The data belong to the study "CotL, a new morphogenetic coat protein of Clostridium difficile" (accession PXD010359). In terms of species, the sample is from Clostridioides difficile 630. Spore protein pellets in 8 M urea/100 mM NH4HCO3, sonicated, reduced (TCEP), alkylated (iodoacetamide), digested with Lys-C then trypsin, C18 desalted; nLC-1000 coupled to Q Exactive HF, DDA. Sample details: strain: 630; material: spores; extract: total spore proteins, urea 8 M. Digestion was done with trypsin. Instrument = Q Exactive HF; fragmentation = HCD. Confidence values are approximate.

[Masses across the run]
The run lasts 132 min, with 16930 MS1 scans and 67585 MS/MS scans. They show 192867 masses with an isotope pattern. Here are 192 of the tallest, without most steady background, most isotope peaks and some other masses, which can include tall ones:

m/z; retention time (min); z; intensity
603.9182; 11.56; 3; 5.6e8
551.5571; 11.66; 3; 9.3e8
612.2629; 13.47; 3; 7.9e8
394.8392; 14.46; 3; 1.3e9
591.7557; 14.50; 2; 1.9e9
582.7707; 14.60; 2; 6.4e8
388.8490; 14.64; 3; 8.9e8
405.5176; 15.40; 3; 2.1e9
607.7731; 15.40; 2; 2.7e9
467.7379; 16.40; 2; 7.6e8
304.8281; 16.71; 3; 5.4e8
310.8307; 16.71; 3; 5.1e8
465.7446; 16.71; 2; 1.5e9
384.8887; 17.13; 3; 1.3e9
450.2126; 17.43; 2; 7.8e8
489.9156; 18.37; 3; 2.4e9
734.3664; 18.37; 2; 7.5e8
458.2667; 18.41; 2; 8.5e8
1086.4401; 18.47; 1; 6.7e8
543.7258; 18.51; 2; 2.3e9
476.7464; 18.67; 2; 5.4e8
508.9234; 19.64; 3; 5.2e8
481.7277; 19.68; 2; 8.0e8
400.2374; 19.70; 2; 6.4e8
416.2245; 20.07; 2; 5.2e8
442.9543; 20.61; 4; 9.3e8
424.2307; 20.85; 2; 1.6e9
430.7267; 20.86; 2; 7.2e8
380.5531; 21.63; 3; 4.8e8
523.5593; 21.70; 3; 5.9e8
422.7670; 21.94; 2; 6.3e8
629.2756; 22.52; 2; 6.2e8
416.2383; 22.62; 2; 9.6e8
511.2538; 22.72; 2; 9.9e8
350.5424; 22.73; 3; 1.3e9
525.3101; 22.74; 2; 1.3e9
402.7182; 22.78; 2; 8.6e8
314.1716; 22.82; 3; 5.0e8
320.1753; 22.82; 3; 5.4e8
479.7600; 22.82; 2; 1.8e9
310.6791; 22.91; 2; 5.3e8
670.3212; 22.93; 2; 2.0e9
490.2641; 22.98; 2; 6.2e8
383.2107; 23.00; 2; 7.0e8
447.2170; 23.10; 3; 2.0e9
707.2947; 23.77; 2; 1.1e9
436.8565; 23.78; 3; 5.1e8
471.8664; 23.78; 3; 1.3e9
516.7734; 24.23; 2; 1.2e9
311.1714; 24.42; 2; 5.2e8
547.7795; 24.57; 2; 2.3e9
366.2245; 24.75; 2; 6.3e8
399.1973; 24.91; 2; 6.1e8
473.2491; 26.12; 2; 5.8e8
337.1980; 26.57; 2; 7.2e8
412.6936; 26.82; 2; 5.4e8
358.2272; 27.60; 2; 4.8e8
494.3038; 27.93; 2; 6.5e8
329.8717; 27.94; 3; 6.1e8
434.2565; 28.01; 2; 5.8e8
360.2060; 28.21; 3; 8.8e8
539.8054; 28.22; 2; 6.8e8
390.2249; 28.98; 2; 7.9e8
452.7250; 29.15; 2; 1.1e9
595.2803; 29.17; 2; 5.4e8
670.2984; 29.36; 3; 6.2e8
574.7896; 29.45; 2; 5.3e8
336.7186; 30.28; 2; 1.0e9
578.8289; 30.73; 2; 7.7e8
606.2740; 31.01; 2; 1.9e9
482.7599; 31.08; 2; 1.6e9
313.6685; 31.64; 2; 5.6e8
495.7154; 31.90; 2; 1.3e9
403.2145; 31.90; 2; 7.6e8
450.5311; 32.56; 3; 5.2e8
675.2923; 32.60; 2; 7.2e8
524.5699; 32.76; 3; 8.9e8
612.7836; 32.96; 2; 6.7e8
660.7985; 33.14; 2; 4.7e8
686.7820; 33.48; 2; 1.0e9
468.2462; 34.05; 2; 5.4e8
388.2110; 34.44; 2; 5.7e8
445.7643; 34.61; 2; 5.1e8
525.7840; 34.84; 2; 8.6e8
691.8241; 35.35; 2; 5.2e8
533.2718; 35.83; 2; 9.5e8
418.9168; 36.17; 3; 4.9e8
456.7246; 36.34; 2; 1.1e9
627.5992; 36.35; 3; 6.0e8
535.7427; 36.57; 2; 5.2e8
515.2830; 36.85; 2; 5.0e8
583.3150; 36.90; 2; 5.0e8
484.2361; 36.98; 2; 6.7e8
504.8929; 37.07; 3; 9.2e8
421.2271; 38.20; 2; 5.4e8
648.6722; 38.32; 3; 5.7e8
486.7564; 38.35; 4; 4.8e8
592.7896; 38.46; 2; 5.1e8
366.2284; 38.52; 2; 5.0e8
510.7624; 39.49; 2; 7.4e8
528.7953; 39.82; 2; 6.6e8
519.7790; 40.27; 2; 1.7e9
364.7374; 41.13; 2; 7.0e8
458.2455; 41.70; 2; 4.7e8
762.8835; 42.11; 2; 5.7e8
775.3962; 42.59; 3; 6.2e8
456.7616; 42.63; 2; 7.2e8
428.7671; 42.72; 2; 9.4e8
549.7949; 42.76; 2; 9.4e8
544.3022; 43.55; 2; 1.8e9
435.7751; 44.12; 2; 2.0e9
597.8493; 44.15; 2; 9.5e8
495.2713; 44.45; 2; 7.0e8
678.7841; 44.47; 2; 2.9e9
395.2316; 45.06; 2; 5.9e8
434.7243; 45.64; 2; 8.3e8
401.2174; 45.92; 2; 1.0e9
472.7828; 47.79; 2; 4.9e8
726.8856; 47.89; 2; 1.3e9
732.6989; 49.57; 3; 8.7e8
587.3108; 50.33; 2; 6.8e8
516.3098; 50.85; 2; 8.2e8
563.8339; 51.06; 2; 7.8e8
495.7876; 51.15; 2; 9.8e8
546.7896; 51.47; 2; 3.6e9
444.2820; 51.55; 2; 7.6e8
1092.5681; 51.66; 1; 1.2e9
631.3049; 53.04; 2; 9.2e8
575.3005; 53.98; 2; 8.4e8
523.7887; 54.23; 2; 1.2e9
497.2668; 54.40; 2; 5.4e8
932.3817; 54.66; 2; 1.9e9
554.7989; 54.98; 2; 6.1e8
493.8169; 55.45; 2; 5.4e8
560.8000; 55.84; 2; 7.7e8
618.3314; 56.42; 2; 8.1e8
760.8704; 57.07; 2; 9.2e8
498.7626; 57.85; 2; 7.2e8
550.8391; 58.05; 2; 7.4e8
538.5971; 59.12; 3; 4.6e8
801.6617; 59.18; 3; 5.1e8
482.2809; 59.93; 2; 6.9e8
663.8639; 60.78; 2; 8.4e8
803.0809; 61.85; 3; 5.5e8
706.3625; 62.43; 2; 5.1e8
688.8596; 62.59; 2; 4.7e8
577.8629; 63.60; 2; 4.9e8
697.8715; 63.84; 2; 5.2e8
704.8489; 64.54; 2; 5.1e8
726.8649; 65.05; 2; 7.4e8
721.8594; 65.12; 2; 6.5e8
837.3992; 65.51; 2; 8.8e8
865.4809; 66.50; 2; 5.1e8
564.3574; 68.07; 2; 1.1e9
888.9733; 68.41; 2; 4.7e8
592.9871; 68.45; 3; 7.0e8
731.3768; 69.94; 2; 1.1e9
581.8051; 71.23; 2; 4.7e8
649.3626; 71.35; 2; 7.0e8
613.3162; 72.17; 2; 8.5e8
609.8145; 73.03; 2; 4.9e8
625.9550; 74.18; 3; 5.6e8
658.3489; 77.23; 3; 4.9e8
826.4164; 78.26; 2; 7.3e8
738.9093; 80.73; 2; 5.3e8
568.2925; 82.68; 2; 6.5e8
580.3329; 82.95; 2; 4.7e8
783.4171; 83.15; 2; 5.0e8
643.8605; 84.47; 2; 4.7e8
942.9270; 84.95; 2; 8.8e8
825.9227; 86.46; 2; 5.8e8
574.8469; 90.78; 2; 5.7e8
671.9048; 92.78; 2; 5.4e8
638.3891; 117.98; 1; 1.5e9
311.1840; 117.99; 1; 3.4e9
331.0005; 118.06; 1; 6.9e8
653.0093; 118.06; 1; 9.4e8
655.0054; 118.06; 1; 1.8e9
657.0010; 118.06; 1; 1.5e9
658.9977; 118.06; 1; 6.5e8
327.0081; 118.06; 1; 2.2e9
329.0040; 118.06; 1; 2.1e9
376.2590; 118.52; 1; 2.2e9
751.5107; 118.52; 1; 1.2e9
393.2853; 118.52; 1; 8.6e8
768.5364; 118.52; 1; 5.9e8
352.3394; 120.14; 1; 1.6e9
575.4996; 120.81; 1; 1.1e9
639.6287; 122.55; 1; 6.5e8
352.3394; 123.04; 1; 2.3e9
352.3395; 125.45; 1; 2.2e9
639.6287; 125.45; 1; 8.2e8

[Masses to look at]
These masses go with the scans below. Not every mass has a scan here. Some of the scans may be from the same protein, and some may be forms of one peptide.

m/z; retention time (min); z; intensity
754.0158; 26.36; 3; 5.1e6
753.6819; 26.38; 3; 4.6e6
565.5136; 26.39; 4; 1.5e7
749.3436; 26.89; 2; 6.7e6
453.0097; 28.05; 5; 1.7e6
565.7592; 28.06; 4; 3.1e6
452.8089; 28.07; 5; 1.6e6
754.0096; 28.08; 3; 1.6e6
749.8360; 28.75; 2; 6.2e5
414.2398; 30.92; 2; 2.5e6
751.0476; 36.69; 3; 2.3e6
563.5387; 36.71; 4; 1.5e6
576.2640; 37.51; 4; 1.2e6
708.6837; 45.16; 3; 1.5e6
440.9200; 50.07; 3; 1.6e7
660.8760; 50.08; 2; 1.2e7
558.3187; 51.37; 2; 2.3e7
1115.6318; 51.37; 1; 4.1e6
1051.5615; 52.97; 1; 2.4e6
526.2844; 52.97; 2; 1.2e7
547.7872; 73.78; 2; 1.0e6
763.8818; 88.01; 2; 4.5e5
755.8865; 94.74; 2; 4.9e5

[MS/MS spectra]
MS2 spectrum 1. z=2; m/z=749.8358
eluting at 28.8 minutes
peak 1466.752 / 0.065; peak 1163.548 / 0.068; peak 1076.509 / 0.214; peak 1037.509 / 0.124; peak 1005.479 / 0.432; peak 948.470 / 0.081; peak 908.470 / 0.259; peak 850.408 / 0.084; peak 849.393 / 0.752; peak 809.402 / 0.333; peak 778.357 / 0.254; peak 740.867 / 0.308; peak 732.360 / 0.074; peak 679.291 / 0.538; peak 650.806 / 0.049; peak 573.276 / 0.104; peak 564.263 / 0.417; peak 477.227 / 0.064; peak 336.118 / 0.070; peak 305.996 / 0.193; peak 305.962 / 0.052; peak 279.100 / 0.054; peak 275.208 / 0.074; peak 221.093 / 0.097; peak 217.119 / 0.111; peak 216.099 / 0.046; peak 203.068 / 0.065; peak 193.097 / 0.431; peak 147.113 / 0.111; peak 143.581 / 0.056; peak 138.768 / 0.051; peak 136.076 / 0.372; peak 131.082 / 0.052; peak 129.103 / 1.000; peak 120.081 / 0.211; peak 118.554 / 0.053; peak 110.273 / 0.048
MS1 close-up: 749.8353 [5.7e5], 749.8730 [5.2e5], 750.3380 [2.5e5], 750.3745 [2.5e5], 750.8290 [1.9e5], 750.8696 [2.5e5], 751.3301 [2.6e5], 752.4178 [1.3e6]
Fragment annotation: 147.11 is y1 | 477.23 is y4 | 564.26 is y5 | 679.29 is y6 | 778.36 is y7 | 849.39 is y8 | 948.47 is y9 | 1005.48 is y10 | 1076.51 is y11 | 1163.55 is y12 | 221.09 is b2 | 336.12 is b3 | 129.10 is y1-H2O | 573.28 is y12-H2O(2+) | 193.10 is a2 | 203.07 is DS internal | 216.10 is SAG internal | 136.08 is Imm-Y
Leading candidate: GYDSAGVAVN(+0.98)SSNEK
Confidence: confident
Source protein: Glutamine--fructose-6-phosphate aminotransferase [isomerizing] (glmS, Q18CK9)

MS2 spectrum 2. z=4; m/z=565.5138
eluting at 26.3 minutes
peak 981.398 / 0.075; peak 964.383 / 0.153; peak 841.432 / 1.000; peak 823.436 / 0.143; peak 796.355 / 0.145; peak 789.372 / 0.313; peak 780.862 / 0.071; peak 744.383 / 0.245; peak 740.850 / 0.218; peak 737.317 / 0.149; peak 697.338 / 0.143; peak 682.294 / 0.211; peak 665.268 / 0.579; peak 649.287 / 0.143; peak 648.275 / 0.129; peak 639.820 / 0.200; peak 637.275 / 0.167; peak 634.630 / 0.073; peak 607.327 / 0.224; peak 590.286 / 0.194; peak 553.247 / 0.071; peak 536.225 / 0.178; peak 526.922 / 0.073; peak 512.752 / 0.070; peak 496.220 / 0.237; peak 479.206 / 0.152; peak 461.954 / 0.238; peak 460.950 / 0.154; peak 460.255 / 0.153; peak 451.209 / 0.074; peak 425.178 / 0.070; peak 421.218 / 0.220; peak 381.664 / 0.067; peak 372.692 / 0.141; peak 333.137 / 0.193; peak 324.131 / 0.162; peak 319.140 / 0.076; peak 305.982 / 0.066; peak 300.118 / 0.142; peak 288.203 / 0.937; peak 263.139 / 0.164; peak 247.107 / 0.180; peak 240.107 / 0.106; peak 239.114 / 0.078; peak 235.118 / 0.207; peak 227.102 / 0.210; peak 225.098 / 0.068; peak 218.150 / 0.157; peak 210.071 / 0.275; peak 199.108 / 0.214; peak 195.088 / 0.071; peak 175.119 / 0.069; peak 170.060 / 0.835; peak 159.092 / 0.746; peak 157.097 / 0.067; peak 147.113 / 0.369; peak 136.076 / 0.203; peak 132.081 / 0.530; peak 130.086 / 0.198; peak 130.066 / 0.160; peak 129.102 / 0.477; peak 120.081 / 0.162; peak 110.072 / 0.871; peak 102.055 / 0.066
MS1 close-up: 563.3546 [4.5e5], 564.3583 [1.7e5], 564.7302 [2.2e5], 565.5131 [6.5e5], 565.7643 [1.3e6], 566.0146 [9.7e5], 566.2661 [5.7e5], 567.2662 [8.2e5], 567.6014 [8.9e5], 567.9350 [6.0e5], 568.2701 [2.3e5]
Fragment annotation: 147.11 is y1 | 218.15 is y2 | 460.26 is y4 | 607.33 is y5 | 744.38 is y6 | 372.69 is y6(2+) | 841.43 is y7 | 421.22 is y7(2+) | 590.29 is y10(2+) | 639.82 is y11(2+) | 697.34 is y12(2+) | 740.85 is y13(2+) | 789.37 is y14(2+) | 553.25 is b5 | 682.29 is b6 | 981.40 is b9 | 129.10 is y1-H2O | 130.09 is y1-NH3 | 780.86 is y14-NH3(2+) | 195.09 is HG internal | 199.11 is EP-CO internal | 225.10 is SH internal | 227.10 is EP internal | 235.12 is HP internal | 239.11 is TH internal | 300.12 is PSD internal | 324.13 is HGE internal | 425.18 is THGE internal | 102.06 is Imm-E | 110.07 is Imm-H | 120.08 is Imm-F | 159.09 is Imm-W
Leading candidate: WATHGEPSDVNSHPHFNQAK
Confidence: confident
Source protein: Glutamine--fructose-6-phosphate aminotransferase [isomerizing] (glmS, Q18CK9)

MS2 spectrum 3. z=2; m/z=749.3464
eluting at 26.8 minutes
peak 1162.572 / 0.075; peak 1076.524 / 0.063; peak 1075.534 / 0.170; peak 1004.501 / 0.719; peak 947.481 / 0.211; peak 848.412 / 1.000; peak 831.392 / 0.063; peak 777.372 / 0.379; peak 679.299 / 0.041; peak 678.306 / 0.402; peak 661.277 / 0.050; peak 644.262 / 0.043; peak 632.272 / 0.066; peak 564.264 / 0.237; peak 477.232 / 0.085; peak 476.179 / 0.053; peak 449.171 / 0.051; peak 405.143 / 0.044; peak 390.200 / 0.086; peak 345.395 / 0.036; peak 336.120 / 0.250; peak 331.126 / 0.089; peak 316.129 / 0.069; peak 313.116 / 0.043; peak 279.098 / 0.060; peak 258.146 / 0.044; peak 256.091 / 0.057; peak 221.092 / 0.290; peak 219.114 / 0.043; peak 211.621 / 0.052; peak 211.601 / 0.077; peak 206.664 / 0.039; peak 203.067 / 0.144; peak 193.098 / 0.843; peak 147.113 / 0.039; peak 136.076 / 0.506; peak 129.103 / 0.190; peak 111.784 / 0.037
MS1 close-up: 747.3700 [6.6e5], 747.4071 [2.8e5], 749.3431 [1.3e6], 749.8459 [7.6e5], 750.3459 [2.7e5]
Compared with scan 1, the neutral mass is about 0.98 Da lighter. Shared peaks include scan 1's b2, b3, y1, y4 and y5. Moved by the same mass: scan 1's y6 to 678.31, y7 to 777.37, y8 to 848.41, y9 to 947.48, y10 to 1004.50.
Fragment annotation: 147.11 is y1 | 390.20 is y3 | 477.23 is y4 | 564.26 is y5 | 678.31 is y6 | 777.37 is y7 | 848.41 is y8 | 947.48 is y9 | 1004.50 is y10 | 1075.53 is y11 | 1162.57 is y12 | 221.09 is b2 | 336.12 is b3 | 129.10 is y1-H2O | 258.15 is y2-H2O | 661.28 is y6-NH3 | 831.39 is y8-NH3 | 405.14 is b4-H2O | 476.18 is b5-H2O | 632.27 is b7-H2O | 193.10 is a2 | 203.07 is DS internal | 279.10 is YD internal | 313.12 is SNE-H2O internal | 331.13 is SNE internal | 136.08 is Imm-Y
Leading candidate: GYDSAGVAVNSSNEK
Confidence: confident
Source protein: Glutamine--fructose-6-phosphate aminotransferase [isomerizing] (glmS, Q18CK9)

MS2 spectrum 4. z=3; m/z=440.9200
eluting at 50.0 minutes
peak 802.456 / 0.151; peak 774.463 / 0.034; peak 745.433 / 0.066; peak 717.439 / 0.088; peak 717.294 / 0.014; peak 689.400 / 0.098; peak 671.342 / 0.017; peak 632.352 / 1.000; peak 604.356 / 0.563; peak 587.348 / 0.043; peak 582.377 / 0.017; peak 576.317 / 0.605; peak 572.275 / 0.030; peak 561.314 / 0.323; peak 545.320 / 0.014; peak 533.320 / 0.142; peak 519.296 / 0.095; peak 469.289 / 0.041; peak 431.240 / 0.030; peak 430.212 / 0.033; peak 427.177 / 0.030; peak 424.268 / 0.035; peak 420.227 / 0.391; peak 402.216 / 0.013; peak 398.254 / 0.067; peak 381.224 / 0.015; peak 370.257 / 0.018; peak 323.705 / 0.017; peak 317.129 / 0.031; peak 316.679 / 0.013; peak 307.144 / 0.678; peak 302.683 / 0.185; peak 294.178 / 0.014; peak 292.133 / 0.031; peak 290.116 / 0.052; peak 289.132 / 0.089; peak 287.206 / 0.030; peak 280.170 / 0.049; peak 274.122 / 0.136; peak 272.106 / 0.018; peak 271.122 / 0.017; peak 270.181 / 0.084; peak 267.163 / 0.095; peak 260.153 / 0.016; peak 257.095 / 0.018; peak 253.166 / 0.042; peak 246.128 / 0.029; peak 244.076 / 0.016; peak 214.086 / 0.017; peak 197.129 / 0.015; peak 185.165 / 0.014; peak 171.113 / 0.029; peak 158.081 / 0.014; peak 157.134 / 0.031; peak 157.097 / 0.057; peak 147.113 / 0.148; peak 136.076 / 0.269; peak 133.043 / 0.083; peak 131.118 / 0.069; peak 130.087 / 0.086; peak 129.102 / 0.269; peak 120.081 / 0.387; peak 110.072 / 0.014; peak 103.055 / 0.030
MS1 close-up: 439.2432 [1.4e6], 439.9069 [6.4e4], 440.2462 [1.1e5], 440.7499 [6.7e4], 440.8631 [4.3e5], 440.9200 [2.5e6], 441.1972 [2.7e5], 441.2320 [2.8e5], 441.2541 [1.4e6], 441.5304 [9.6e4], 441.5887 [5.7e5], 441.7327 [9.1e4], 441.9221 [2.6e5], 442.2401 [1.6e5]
Fragment annotation: 147.11 is y1 | 307.14 is y2 | 420.23 is y3 | 519.30 is y4 | 260.15 is y4(2+) | 576.32 is y5 | 689.40 is y6 | 398.25 is b4 | 561.31 is b5 | 632.35 is b6 | 316.68 is b6(2+) | 745.43 is b7 | 802.46 is b8 | 129.10 is y1-H2O | 130.09 is y1-NH3 | 289.13 is y2-H2O | 290.12 is y2-NH3 | 402.22 is y3-H2O | 253.17 is b2-NH3 | 381.22 is b4-NH3 | 370.26 is a4 | 533.32 is a5 | 604.36 is a6 | 717.44 is a7 | 774.46 is a8 | 157.10 is GV internal | 171.11 is LG internal | 246.13 is IC(+57.02)-CO internal | 270.18 is LGV internal | 274.12 is IC(+57.02) internal | 430.21 is GVIC(+57.02) internal | 133.04 is Imm-C(cam) | 136.08 is Imm-Y
Leading candidate: LRGAYALGVIC(+57.02)K
Confidence: confident
Source protein: Glutamine--fructose-6-phosphate aminotransferase [isomerizing] (glmS, Q18CK9)

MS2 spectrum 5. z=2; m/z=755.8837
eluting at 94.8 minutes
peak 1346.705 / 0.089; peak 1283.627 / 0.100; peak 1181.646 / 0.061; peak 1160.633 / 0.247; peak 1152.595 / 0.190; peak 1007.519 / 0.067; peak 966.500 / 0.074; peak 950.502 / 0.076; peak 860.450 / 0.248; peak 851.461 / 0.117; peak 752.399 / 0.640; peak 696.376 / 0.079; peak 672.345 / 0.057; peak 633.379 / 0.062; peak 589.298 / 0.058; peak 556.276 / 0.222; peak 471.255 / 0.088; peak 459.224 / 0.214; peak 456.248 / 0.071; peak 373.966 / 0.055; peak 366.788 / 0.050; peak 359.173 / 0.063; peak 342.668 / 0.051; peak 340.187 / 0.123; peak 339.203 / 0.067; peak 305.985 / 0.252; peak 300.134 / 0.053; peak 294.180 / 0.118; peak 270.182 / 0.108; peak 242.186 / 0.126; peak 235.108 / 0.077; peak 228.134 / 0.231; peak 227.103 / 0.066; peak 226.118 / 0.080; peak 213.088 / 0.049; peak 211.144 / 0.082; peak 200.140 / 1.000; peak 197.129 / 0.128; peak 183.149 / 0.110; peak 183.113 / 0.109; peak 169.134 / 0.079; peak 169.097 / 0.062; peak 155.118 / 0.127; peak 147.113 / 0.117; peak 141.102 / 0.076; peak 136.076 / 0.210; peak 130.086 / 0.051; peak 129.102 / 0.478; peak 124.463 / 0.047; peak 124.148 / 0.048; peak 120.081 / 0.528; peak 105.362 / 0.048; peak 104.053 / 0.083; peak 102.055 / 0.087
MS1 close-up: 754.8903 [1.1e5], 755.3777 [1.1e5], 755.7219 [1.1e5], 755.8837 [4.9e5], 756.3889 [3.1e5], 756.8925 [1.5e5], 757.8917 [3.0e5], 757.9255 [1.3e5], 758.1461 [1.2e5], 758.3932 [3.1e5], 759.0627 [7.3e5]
Fragment annotation: 147.11 is y1 | 294.18 is y2 | 556.28 is y4 | 752.40 is y6 | 851.46 is y7 | 966.50 is y8 | 1152.60 is y10 | 1283.63 is y11 | 228.13 is b2 | 359.17 is b3 | 129.10 is y1-H2O | 130.09 is y1-NH3 | 200.14 is a2 | 169.13 is VP-CO internal | 197.13 is VP internal | 459.22 is PVFD internal | 104.05 is Imm-M | 120.08 is Imm-F
Leading candidate: NIMSVDVPVFDFK
Confidence: confident
Source protein: V-type ATP synthase subunit D (atpD, Q184E4)

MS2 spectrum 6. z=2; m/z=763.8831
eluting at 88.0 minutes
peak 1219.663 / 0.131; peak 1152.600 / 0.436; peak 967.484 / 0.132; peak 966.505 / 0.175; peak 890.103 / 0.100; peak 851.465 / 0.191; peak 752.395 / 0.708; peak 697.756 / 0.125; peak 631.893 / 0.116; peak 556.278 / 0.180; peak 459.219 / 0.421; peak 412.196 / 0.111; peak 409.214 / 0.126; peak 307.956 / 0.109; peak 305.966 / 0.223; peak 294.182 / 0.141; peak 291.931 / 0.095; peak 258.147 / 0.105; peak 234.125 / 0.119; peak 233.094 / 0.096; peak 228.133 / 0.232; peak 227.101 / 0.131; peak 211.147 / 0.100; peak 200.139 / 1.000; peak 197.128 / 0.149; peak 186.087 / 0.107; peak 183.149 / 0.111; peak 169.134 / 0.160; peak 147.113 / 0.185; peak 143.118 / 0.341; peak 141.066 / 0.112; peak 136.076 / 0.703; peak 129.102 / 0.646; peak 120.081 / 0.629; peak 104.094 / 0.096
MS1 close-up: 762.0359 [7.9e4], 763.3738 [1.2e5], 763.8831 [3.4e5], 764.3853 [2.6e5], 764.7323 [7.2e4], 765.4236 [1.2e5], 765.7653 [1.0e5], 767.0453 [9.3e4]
Relative to scan 5, the neutral mass is about 16.00 Da heavier. The peaks in common include that scan's b2, y1, y2, y4, y6, y7, y8 and y10.
Fragment annotation: 147.11 is y1 | 294.18 is y2 | 409.21 is y3 | 556.28 is y4 | 752.40 is y6 | 851.47 is y7 | 966.51 is y8 | 1152.60 is y10 | 228.13 is b2 | 129.10 is y1-H2O | 200.14 is a2 | 169.13 is VP-CO internal | 197.13 is VP internal | 120.08 is Imm-F
Leading candidate: NIM(+15.99)SVDVPVFDFK
Confidence: confident
Source protein: V-type ATP synthase subunit D (atpD, Q184E4)

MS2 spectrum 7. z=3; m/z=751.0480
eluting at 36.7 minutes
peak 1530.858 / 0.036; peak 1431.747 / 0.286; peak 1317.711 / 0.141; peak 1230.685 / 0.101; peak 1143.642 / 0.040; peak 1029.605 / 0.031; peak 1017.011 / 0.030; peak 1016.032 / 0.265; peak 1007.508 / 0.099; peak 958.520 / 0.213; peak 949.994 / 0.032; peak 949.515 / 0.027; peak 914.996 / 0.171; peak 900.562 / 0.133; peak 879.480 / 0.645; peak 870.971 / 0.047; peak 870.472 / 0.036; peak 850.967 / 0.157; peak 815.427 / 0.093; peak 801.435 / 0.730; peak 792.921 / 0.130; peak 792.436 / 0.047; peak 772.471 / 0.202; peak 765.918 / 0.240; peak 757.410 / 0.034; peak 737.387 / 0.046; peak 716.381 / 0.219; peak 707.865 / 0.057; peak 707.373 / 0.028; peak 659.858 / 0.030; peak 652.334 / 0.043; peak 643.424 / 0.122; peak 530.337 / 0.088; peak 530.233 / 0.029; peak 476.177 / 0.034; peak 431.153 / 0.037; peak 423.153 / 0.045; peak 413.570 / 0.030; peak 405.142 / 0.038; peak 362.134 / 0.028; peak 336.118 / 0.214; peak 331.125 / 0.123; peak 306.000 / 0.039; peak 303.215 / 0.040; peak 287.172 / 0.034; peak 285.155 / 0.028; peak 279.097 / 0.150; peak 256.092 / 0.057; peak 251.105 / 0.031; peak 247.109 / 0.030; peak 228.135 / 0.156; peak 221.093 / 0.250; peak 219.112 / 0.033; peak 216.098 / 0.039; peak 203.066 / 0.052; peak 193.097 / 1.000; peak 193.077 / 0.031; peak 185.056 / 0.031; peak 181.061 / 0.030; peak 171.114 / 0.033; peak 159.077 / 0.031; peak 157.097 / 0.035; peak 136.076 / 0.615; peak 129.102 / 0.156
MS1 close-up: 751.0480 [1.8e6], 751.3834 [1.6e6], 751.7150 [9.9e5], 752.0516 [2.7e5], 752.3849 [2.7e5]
Against scan 3, the neutral mass is about 753.44 Da heavier. Shared peaks include scan 3's b2 and b3. Shifted by that mass: scan 3's y1 to 900.56 (y7 here), y3 to 1143.64 (y9 here), y4 to 1230.69 (y10 here), y5 to 1317.71 (y11 here), y6 to 1431.75 (y12 here).
Fragment annotation: 303.22 is y2 | 530.34 is y4 | 643.42 is y5 | 772.47 is y6 | 900.56 is y7 | 1029.61 is y8 | 1143.64 is y9 | 1230.69 is y10 | 1317.71 is y11 | 1431.75 is y12 | 716.38 is y12(2+) | 765.92 is y13(2+) | 801.44 is y14(2+) | 850.97 is y15(2+) | 879.48 is y16(2+) | 915.00 is y17(2+) | 958.52 is y18(2+) | 1016.03 is y19(2+) | 221.09 is b2 | 336.12 is b3 | 423.15 is b4 | 129.10 is y1-H2O | 707.37 is y12-H2O(2+) | 707.87 is y12-NH3(2+) | 757.41 is y13-NH3(2+) | 792.44 is y14-H2O(2+) | 792.92 is y14-NH3(2+) | 870.47 is y16-H2O(2+) | 870.97 is y16-NH3(2+) | 949.52 is y18-H2O(2+) | 949.99 is y18-NH3(2+) | 1007.51 is y19-NH3(2+) | 405.14 is b4-H2O | 476.18 is b5-H2O | 193.10 is a2 | 157.10 is GV internal | 159.08 is SA internal | 171.11 is VA internal | 185.06 is DS-H2O internal | 203.07 is DS internal | 216.10 is SAG internal | 228.14 is LN internal | 279.10 is YD internal | 285.16 is AVN internal | 331.13 is SNE internal | 136.08 is Imm-Y
Leading candidate: GYDSAGVAVNSSNEKELNIRK
Confidence: confident
Source protein: Glutamine--fructose-6-phosphate aminotransferase [isomerizing] (glmS, Q18CK9)

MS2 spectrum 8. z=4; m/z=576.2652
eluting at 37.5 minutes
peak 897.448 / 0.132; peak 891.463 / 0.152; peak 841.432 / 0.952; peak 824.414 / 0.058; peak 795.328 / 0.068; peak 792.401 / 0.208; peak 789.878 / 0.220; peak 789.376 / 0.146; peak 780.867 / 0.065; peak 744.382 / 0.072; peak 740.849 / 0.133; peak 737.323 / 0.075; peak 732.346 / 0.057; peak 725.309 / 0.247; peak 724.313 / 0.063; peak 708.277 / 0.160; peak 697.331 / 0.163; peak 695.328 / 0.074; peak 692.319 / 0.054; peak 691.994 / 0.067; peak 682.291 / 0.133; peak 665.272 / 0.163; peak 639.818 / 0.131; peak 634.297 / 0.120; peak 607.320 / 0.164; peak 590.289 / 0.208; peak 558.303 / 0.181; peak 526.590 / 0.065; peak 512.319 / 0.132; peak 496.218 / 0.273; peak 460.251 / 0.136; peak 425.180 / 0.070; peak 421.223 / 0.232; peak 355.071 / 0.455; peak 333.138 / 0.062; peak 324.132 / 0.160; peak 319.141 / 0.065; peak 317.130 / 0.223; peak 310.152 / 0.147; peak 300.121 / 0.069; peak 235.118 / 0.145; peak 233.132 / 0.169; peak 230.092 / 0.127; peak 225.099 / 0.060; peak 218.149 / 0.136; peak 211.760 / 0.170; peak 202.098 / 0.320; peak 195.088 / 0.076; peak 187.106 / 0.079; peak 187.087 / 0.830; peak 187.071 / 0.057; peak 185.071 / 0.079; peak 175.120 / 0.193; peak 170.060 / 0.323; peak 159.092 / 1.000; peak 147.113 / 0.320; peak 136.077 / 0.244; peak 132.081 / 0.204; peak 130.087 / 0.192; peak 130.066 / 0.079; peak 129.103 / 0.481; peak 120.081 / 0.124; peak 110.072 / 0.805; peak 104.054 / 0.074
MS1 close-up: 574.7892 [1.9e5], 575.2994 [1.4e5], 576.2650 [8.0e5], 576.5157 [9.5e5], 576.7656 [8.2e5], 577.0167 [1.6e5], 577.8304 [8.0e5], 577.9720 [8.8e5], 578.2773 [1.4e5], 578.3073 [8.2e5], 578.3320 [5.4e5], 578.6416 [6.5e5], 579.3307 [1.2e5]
Relative to scan 2, this peptide measures about 43.01 Da heavier. Recurring here: that scan's y6, y7, y7(2+), y10(2+), y11(2+), y12(2+), y13(2+) and y14(2+). Moved by the same mass: scan 2's b6 to 725.31.
Fragment annotation: 147.11 is y1 | 218.15 is y2 | 460.25 is y4 | 607.32 is y5 | 744.38 is y6 | 841.43 is y7 | 421.22 is y7(2+) | 590.29 is y10(2+) | 639.82 is y11(2+) | 697.33 is y12(2+) | 740.85 is y13(2+) | 789.38 is y14(2+) | 526.59 is y14(3+) | 634.30 is y17(3+) | 230.09 is b1 | 725.31 is b6 | 129.10 is y1-H2O | 130.09 is y1-NH3 | 824.41 is y7-NH3 | 732.35 is y13-NH3(2+) | 780.87 is y14-NH3(2+) | 202.10 is a1 | 187.07 is GE internal | 195.09 is HG internal | 225.10 is SH internal | 235.12 is HP internal | 300.12 is PSD internal | 310.15 is ATH internal | 324.13 is HGE internal | 425.18 is THGE internal | 695.33 is PHFNQA internal | 110.07 is Imm-H | 120.08 is Imm-F | 159.09 is Imm-W | 789.88 is y14(2+) 13C
Leading candidate: (+43.01)-WATHGEPSDVNSHPHFNQAK
Confidence: likely
Source protein: Glutamine--fructose-6-phosphate aminotransferase [isomerizing] (glmS, Q18CK9), if the peptide is right

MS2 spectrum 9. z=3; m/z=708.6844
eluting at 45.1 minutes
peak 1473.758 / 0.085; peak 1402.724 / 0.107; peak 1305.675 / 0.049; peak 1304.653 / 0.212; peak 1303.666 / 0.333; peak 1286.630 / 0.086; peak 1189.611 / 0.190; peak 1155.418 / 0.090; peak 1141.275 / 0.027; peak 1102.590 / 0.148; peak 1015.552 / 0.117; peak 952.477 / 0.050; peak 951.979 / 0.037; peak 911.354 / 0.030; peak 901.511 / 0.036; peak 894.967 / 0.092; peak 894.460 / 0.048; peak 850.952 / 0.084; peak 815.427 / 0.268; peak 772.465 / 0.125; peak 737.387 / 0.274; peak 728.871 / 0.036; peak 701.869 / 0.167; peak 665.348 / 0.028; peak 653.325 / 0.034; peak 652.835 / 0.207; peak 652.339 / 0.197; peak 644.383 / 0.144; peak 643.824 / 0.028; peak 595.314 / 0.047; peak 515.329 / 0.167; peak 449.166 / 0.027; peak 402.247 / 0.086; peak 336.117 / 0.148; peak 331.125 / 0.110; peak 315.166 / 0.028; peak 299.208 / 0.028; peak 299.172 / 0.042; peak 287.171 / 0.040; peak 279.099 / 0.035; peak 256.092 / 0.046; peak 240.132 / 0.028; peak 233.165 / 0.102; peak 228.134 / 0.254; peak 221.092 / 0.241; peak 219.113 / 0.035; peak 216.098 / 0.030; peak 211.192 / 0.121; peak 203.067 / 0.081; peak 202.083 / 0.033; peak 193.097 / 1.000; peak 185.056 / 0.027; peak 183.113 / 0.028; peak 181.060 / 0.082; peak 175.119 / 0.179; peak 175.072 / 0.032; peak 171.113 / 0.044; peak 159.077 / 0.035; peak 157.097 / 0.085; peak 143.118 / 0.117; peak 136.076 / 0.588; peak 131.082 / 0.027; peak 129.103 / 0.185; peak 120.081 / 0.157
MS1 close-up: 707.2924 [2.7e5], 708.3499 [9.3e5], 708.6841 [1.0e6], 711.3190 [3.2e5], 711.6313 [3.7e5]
Fragment annotation: 175.12 is y1 | 402.25 is y3 | 515.33 is y4 | 644.38 is y5 | 772.47 is y6 | 901.51 is y7 | 1015.55 is y8 | 1102.59 is y9 | 1189.61 is y10 | 595.31 is y10(2+) | 1303.67 is y11 | 652.34 is y11(2+) | 1402.72 is y12 | 701.87 is y12(2+) | 1473.76 is y13 | 737.39 is y13(2+) | 815.43 is y15(2+) | 850.95 is y16(2+) | 894.46 is y17(2+) | 951.98 is y18(2+) | 221.09 is b2 | 336.12 is b3 | 1286.63 is y11-NH3 | 643.82 is y11-NH3(2+) | 728.87 is y13-NH3(2+) | 193.10 is a2 | 129.10 is GV-CO internal | 131.08 is SA-CO internal | 143.12 is VA-CO internal | 157.10 is GV internal | 159.08 is SA internal | 171.11 is VA internal | 175.07 is SS internal | 185.06 is DS-H2O internal | 202.08 is NS internal | 203.07 is DS internal | 216.10 is SAG internal | 228.13 is LN internal | 279.10 is YD internal | 299.17 is AGVA internal | 315.17 is SAGV internal | 331.13 is SNE internal | 136.08 is Imm-Y | 894.97 is y17(2+) 13C | 952.48 is y18(2+) 13C
Leading candidate: GYDSAGVAVNSSNEKELNIR at M+1
Confidence: confident
Source protein: Glutamine--fructose-6-phosphate aminotransferase [isomerizing] (glmS, Q18CK9)

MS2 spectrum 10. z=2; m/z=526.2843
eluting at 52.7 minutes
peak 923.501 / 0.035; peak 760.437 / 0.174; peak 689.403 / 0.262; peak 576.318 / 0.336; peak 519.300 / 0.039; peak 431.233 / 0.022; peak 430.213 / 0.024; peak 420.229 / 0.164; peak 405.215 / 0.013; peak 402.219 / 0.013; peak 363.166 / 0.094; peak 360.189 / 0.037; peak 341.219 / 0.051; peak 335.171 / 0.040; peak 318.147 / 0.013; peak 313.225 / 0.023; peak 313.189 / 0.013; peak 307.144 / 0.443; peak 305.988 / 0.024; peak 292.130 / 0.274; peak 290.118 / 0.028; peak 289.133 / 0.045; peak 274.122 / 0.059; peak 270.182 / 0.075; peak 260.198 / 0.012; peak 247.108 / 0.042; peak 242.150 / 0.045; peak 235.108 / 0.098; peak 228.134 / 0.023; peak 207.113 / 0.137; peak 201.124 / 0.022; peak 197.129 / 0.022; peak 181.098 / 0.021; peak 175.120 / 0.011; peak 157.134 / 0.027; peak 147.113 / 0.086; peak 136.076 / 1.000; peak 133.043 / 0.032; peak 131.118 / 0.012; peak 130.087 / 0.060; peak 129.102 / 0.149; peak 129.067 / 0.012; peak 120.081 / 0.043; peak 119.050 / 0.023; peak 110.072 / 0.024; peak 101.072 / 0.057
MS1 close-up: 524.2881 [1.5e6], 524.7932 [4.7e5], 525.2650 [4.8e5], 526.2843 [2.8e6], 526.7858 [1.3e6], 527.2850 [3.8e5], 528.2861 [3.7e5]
Against scan 4, this peptide measures about 269.18 Da lighter. The peaks in common include scan 4's y1, y2, y3, y4, y5 and y6. Moved by the same mass: that scan's b4 to 129.07 (b2 here), b5 to 292.13 (b3 here), b6 to 363.17 (b4 here).
Fragment annotation: 147.11 is y1 | 307.14 is y2 | 420.23 is y3 | 519.30 is y4 | 576.32 is y5 | 689.40 is y6 | 760.44 is y7 | 923.50 is y8 | 129.07 is b2 | 292.13 is b3 | 363.17 is b4 | 129.10 is y1-H2O | 130.09 is y1-NH3 | 289.13 is y2-H2O | 290.12 is y2-NH3 | 402.22 is y3-H2O | 274.12 is b3-H2O | 101.07 is a2 | 335.17 is a4 | 207.11 is AY-CO internal | 235.11 is AY internal | 242.15 is ALG internal | 270.18 is LGV internal | 341.22 is ALGV internal | 405.22 is YALG internal | 430.21 is GVIC(+57.02) internal | 133.04 is Imm-C(cam) | 136.08 is Imm-Y
Leading candidate: GAYALGVIC(+57.02)K
Confidence: confident
Source protein: Glutamine--fructose-6-phosphate aminotransferase [isomerizing] (glmS, Q18CK9)

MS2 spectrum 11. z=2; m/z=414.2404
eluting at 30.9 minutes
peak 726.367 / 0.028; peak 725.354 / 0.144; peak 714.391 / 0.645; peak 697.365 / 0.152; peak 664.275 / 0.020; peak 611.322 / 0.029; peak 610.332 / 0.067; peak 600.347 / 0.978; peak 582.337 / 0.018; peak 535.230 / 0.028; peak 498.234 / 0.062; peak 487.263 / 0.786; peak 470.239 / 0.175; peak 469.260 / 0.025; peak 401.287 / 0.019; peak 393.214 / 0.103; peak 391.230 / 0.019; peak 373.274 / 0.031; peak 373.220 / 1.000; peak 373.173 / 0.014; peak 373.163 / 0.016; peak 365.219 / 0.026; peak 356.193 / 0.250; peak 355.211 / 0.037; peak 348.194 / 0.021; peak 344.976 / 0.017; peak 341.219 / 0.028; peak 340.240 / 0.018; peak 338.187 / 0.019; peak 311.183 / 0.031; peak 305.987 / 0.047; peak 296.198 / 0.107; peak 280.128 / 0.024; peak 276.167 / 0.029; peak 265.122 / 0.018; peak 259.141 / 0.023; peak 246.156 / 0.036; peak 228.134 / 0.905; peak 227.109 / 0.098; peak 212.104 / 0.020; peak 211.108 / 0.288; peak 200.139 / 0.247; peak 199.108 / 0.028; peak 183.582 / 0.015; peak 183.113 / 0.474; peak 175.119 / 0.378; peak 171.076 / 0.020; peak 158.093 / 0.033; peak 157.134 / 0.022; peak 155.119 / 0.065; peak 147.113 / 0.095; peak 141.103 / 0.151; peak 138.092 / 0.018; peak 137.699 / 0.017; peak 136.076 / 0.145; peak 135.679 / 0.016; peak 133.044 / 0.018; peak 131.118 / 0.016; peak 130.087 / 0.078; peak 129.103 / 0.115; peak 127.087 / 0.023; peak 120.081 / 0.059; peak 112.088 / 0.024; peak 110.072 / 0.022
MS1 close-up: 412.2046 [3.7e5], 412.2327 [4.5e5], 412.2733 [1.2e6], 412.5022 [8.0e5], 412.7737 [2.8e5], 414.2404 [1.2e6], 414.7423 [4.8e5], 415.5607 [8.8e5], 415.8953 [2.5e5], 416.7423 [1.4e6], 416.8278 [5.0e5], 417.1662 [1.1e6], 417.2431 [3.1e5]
Fragment annotation: 175.12 is y1 | 276.17 is y2 | 373.22 is y3 | 487.26 is y4 | 600.35 is y5 | 714.39 is y6 | 228.13 is b2 | 341.22 is b3 | 158.09 is y1-NH3 | 259.14 is y2-NH3 | 355.21 is y3-H2O | 356.19 is y3-NH3 | 470.24 is y4-NH3 | 582.34 is y5-H2O | 697.37 is y6-NH3 | 211.11 is b2-NH3 | 200.14 is a2 | 199.11 is PT internal | 212.10 is NP internal | 112.09 is Imm-R-NH3
Leading candidate: LNINPTR
Confidence: confident
Source protein: V-type ATP synthase subunit D (atpD, Q184E4)

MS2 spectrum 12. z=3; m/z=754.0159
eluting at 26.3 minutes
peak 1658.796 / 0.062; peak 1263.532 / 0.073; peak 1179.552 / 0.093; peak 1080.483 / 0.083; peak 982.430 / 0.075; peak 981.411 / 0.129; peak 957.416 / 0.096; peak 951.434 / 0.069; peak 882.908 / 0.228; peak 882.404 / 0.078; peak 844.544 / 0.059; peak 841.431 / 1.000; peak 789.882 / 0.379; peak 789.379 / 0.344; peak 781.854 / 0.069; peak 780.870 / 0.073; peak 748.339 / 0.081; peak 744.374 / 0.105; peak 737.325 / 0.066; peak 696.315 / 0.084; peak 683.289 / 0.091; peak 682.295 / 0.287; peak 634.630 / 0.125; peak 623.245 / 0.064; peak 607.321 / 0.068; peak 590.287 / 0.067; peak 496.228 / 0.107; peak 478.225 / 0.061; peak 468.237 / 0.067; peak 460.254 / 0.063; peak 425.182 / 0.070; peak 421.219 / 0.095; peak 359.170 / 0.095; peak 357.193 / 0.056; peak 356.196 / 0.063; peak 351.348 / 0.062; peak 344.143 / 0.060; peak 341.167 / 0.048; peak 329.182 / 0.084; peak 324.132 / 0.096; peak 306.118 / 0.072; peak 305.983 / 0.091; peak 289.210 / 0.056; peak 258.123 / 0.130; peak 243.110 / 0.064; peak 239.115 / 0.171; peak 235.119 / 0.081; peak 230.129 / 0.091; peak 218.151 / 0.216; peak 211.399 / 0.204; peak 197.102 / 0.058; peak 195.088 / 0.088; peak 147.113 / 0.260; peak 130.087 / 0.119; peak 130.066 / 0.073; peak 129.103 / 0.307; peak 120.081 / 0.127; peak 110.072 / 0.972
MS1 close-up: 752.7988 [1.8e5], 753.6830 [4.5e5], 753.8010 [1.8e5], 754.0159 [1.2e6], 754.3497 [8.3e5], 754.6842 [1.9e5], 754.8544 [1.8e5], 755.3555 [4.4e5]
Fragment annotation: 147.11 is y1 | 218.15 is y2 | 460.25 is y4 | 607.32 is y5 | 744.37 is y6 | 841.43 is y7 | 421.22 is y7(2+) | 1179.55 is y10 | 590.29 is y10(2+) | 789.38 is y14(2+) | 882.40 is y16(2+) | 258.12 is b2 | 359.17 is b3 | 496.23 is b4 | 682.30 is b6 | 981.41 is b9 | 1080.48 is b10 | 957.42 is b17(2+) | 129.10 is y1-H2O | 130.09 is y1-NH3 | 329.18 is y3-NH3 | 780.87 is y14-NH3(2+) | 341.17 is b3-H2O | 478.23 is b4-H2O | 1263.53 is b12-H2O | 230.13 is a2 | 468.24 is a4 | 195.09 is HG internal | 235.12 is HP internal | 239.12 is TH internal | 243.11 is NQ internal | 306.12 is HGE-H2O internal | 324.13 is HGE internal | 425.18 is THGE internal | 110.07 is Imm-H | 120.08 is Imm-F | 789.88 is y14(2+) 13C | 882.91 is y16(2+) 13C
Leading candidate: WATHGEPSDVNSHPHFNQAK at M+1
Confidence: confident
Source protein: Glutamine--fructose-6-phosphate aminotransferase [isomerizing] (glmS, Q18CK9)

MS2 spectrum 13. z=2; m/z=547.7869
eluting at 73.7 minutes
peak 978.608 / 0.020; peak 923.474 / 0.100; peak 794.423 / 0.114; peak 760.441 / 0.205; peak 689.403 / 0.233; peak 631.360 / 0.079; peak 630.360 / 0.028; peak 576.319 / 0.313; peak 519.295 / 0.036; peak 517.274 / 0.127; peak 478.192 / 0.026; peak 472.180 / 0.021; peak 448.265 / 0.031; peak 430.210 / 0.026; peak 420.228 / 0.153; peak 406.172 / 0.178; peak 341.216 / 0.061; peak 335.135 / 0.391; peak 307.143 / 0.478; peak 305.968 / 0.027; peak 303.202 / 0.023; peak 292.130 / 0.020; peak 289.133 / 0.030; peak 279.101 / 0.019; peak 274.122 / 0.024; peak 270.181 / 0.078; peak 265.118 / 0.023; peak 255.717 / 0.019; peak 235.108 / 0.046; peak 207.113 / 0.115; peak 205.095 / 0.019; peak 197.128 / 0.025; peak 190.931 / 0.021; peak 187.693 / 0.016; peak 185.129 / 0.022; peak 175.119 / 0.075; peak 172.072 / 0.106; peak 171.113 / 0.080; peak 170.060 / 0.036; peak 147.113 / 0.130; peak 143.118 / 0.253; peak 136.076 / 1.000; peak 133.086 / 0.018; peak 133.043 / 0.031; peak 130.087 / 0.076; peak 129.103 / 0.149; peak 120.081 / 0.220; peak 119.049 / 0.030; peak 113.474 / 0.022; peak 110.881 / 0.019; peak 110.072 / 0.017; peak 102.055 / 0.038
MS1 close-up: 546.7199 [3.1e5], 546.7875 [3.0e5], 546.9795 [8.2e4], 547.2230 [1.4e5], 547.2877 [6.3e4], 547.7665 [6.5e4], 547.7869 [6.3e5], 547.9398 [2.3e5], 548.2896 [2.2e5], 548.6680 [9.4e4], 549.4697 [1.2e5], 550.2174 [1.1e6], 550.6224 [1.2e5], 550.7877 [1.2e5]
Against scan 10, this peptide measures about 43.01 Da heavier. The peaks in common include that scan's y1, y2, y3, y4, y5, y6 and y7. Moved by the same mass: that scan's b2 to 172.07, b3 to 335.14, b4 to 406.17.
Fragment annotation: 147.11 is y1 | 307.14 is y2 | 420.23 is y3 | 519.30 is y4 | 576.32 is y5 | 689.40 is y6 | 760.44 is y7 | 172.07 is b2 | 335.14 is b3 | 406.17 is b4 | 129.10 is y1-H2O | 130.09 is y1-NH3 | 289.13 is y2-H2O | 143.12 is LG-CO internal | 171.11 is LG internal | 185.13 is AL internal | 207.11 is AY-CO internal | 235.11 is AY internal | 270.18 is LGV internal | 274.12 is IC(+57.02) internal | 341.22 is ALGV internal | 430.21 is GVIC(+57.02) internal | 133.04 is Imm-C(cam) | 136.08 is Imm-Y
Leading candidate: (+43.01)-GAYALGVIC(+57.02)K
Confidence: probable
Source protein: Glutamine--fructose-6-phosphate aminotransferase [isomerizing] (glmS, Q18CK9)

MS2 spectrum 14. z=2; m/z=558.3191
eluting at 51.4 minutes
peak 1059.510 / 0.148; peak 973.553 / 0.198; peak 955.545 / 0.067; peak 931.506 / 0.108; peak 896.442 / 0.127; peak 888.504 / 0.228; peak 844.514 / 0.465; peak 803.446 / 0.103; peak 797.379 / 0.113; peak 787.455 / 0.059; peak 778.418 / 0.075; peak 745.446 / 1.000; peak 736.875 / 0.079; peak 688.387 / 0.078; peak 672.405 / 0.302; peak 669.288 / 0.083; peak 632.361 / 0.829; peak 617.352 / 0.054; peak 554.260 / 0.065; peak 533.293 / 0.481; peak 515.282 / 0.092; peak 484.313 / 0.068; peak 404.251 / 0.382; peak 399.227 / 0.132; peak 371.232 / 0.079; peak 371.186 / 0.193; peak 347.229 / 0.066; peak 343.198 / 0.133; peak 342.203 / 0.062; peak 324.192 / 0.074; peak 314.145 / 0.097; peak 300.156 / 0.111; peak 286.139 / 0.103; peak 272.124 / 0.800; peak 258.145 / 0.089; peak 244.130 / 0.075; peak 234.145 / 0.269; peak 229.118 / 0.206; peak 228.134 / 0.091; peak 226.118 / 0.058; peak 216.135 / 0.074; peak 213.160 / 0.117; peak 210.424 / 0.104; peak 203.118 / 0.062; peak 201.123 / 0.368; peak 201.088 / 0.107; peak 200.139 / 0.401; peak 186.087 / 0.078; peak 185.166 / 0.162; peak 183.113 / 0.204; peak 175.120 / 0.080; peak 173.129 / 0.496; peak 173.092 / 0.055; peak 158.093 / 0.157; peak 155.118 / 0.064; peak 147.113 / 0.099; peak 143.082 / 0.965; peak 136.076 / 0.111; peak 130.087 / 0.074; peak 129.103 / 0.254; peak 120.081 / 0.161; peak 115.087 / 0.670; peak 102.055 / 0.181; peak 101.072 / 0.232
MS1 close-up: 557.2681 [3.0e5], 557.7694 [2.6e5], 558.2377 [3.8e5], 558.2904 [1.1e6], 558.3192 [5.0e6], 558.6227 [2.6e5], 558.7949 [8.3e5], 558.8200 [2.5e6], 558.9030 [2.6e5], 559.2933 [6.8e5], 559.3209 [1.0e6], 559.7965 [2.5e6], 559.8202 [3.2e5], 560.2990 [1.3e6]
Fragment annotation: 147.11 is y1 | 234.15 is y2 | 347.23 is y3 | 404.25 is y4 | 533.29 is y5 | 632.36 is y6 | 745.45 is y7 | 844.51 is y8 | 973.55 is y9 | 143.08 is b2 | 272.12 is b3 | 129.10 is y1-H2O | 130.09 is y1-NH3 | 216.14 is y2-H2O | 515.28 is y5-H2O | 258.15 is y5-H2O(2+) | 955.55 is y9-H2O | 115.09 is a2 | 244.13 is a3 | 173.09 is AE-CO internal | 173.13 is LS-CO internal | 183.11 is LS-H2O internal | 185.17 is VI-CO internal | 201.09 is AE internal | 201.12 is LS internal | 213.16 is VI internal | 229.12 is EV internal | 286.14 is VEG internal | 300.16 is AEV internal | 324.19 is EVI-H2O internal | 342.20 is EVI internal | 399.23 is IVEG internal | 102.06 is Imm-E
Leading candidate: AAEVIVEGLSK
Confidence: confident
Source protein: Glutamine--fructose-6-phosphate aminotransferase [isomerizing] (glmS, Q18CK9)

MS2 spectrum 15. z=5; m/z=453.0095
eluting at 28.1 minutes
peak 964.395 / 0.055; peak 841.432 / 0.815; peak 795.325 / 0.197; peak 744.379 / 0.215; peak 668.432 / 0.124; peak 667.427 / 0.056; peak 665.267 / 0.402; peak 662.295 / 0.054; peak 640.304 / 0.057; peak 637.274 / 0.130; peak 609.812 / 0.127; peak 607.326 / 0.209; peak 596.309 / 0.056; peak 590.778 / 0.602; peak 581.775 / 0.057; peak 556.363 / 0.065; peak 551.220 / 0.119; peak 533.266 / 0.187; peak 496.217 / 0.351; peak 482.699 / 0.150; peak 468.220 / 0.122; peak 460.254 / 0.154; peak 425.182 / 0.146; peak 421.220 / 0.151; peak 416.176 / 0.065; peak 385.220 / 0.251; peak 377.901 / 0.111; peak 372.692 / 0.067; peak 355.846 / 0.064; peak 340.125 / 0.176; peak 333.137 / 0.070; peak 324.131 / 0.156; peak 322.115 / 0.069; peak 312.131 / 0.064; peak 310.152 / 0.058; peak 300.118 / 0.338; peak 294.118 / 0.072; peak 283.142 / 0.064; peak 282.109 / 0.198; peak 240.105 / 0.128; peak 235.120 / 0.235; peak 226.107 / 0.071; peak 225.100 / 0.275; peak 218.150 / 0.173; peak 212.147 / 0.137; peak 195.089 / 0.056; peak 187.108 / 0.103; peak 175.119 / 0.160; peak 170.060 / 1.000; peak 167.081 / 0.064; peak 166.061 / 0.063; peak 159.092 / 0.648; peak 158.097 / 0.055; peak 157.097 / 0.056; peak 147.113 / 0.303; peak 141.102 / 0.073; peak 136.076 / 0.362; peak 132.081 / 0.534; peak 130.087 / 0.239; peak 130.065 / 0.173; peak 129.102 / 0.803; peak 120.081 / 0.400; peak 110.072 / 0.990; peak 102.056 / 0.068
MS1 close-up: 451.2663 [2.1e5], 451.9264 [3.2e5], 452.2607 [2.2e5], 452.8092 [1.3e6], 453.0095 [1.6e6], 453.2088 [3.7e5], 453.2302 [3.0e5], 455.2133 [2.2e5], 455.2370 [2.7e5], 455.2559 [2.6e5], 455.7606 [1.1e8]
Fragment annotation: 147.11 is y1 | 218.15 is y2 | 460.25 is y4 | 607.33 is y5 | 744.38 is y6 | 372.69 is y6(2+) | 841.43 is y7 | 421.22 is y7(2+) | 533.27 is y9(2+) | 355.85 is y9(3+) | 590.78 is y10(2+) | 129.10 is y1-H2O | 130.09 is y1-NH3 | 581.78 is y10-H2O(2+) | 282.11 is PSD-H2O internal | 300.12 is PSD internal | 310.15 is ATH internal | 322.12 is N(+0.98)SH-H2O internal | 324.13 is HGE internal | 340.13 is N(+0.98)SH internal | 102.06 is Imm-E | 110.07 is Imm-H | 120.08 is Imm-F | 159.09 is Imm-W
Leading candidate: WATHGEPSDVN(+0.98)SHPHFNQAK at M+1
Confidence: probable
Source protein: Glutamine--fructose-6-phosphate aminotransferase [isomerizing] (glmS, Q18CK9)

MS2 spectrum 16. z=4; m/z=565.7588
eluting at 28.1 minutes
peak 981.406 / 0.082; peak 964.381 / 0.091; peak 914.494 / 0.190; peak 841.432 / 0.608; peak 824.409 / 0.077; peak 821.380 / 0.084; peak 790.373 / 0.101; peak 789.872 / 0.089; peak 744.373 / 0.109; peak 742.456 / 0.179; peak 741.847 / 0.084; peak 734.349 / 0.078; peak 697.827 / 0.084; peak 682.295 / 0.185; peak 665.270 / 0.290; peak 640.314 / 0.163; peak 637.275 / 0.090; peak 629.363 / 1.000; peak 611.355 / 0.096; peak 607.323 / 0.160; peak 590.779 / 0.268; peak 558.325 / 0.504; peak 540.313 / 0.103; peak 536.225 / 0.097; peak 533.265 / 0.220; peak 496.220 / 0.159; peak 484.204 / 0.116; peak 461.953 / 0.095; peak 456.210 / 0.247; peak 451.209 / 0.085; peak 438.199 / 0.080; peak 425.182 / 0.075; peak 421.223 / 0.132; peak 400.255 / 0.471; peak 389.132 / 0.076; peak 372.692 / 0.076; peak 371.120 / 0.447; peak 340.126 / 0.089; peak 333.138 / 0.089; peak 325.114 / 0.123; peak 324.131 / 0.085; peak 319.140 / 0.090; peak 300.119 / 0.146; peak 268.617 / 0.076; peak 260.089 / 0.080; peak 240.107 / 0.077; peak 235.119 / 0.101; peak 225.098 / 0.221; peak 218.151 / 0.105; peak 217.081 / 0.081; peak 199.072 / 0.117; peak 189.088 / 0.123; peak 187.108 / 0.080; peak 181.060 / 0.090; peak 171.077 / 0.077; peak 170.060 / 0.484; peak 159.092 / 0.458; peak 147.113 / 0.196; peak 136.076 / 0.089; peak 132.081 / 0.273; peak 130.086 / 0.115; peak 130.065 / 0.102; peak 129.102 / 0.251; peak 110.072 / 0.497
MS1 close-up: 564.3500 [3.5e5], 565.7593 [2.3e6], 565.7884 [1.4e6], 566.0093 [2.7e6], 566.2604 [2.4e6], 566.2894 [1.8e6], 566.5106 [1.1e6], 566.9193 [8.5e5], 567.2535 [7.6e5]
Against scan 2, this peptide measures about 0.98 Da heavier. Shared peaks include scan 2's b9, y1, y2, y5, y6, y6(2+), y7 and y7(2+). Moved by the same mass, divided by the ion's charge: scan 2's y10(2+) to 590.78, y11(2+) to 640.31, y12(2+) to 697.83, y14(2+) to 789.87.
Fragment annotation: 147.11 is y1 | 218.15 is y2 | 607.32 is y5 | 744.37 is y6 | 372.69 is y6(2+) | 841.43 is y7 | 421.22 is y7(2+) | 533.27 is y9(2+) | 590.78 is y10(2+) | 640.31 is y11(2+) | 697.83 is y12(2+) | 789.87 is y14(2+) | 682.30 is b6 | 981.41 is b9 | 129.10 is y1-H2O | 130.09 is y1-NH3 | 824.41 is y7-NH3 | 300.12 is PSD internal | 324.13 is HGE internal | 340.13 is N(+0.98)SH internal | 110.07 is Imm-H | 159.09 is Imm-W | 790.37 is y14(2+) 13C
Leading candidate: WATHGEPSDVN(+0.98)SHPHFNQAK
Confidence: confident
Source protein: Glutamine--fructose-6-phosphate aminotransferase [isomerizing] (glmS, Q18CK9)

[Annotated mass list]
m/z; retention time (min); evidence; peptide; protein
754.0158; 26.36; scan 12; WATHGEPSDVNSHPHFNQAK at M+1; glmS
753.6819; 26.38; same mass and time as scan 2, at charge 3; WATHGEPSDVNSHPHFNQAK; glmS
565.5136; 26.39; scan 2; WATHGEPSDVNSHPHFNQAK; glmS
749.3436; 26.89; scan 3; GYDSAGVAVNSSNEK; glmS
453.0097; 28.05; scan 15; WATHGEPSDVN(+0.98)SHPHFNQAK at M+1; glmS
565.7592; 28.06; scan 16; WATHGEPSDVN(+0.98)SHPHFNQAK; glmS
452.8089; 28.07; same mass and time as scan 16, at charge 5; WATHGEPSDVN(+0.98)SHPHFNQAK; glmS
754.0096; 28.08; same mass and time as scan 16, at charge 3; WATHGEPSDVN(+0.98)SHPHFNQAK; glmS
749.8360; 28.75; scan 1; GYDSAGVAVN(+0.98)SSNEK; glmS
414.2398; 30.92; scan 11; LNINPTR; atpD
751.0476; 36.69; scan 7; GYDSAGVAVNSSNEKELNIRK; glmS
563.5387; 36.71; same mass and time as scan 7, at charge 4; GYDSAGVAVNSSNEKELNIRK; glmS
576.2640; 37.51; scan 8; (+43.01)-WATHGEPSDVNSHPHFNQAK (uncertain); glmS, if the peptide is right
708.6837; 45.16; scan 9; GYDSAGVAVNSSNEKELNIR at M+1; glmS
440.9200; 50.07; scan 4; LRGAYALGVIC(+57.02)K; glmS
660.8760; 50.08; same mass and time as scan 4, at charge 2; LRGAYALGVIC(+57.02)K; glmS
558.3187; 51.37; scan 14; AAEVIVEGLSK; glmS
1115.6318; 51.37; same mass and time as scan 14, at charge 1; AAEVIVEGLSK; glmS
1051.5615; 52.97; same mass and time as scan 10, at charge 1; GAYALGVIC(+57.02)K; glmS
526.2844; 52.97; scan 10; GAYALGVIC(+57.02)K; glmS
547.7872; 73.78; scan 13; (+43.01)-GAYALGVIC(+57.02)K; glmS
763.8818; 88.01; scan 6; NIM(+15.99)SVDVPVFDFK; atpD
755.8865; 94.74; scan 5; NIMSVDVPVFDFK; atpD

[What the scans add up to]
- Scans 1, 2, 3, 4, 7, 9, 10, 12, 13, 14, 15 and 16: 7 peptides of Glutamine--fructose-6-phosphate aminotransferase [isomerizing] (glmS, Q18CK9). These scans cover residues 13-23, 28-48, 76-95 and 154-165 of its 610 residues. Scan 8 may belong here too.
- Scans 5, 6 and 11: 2 peptides of V-type ATP synthase subunit D (atpD, Q184E4). These scans cover residues 4-10 and 97-109 of its 222 residues.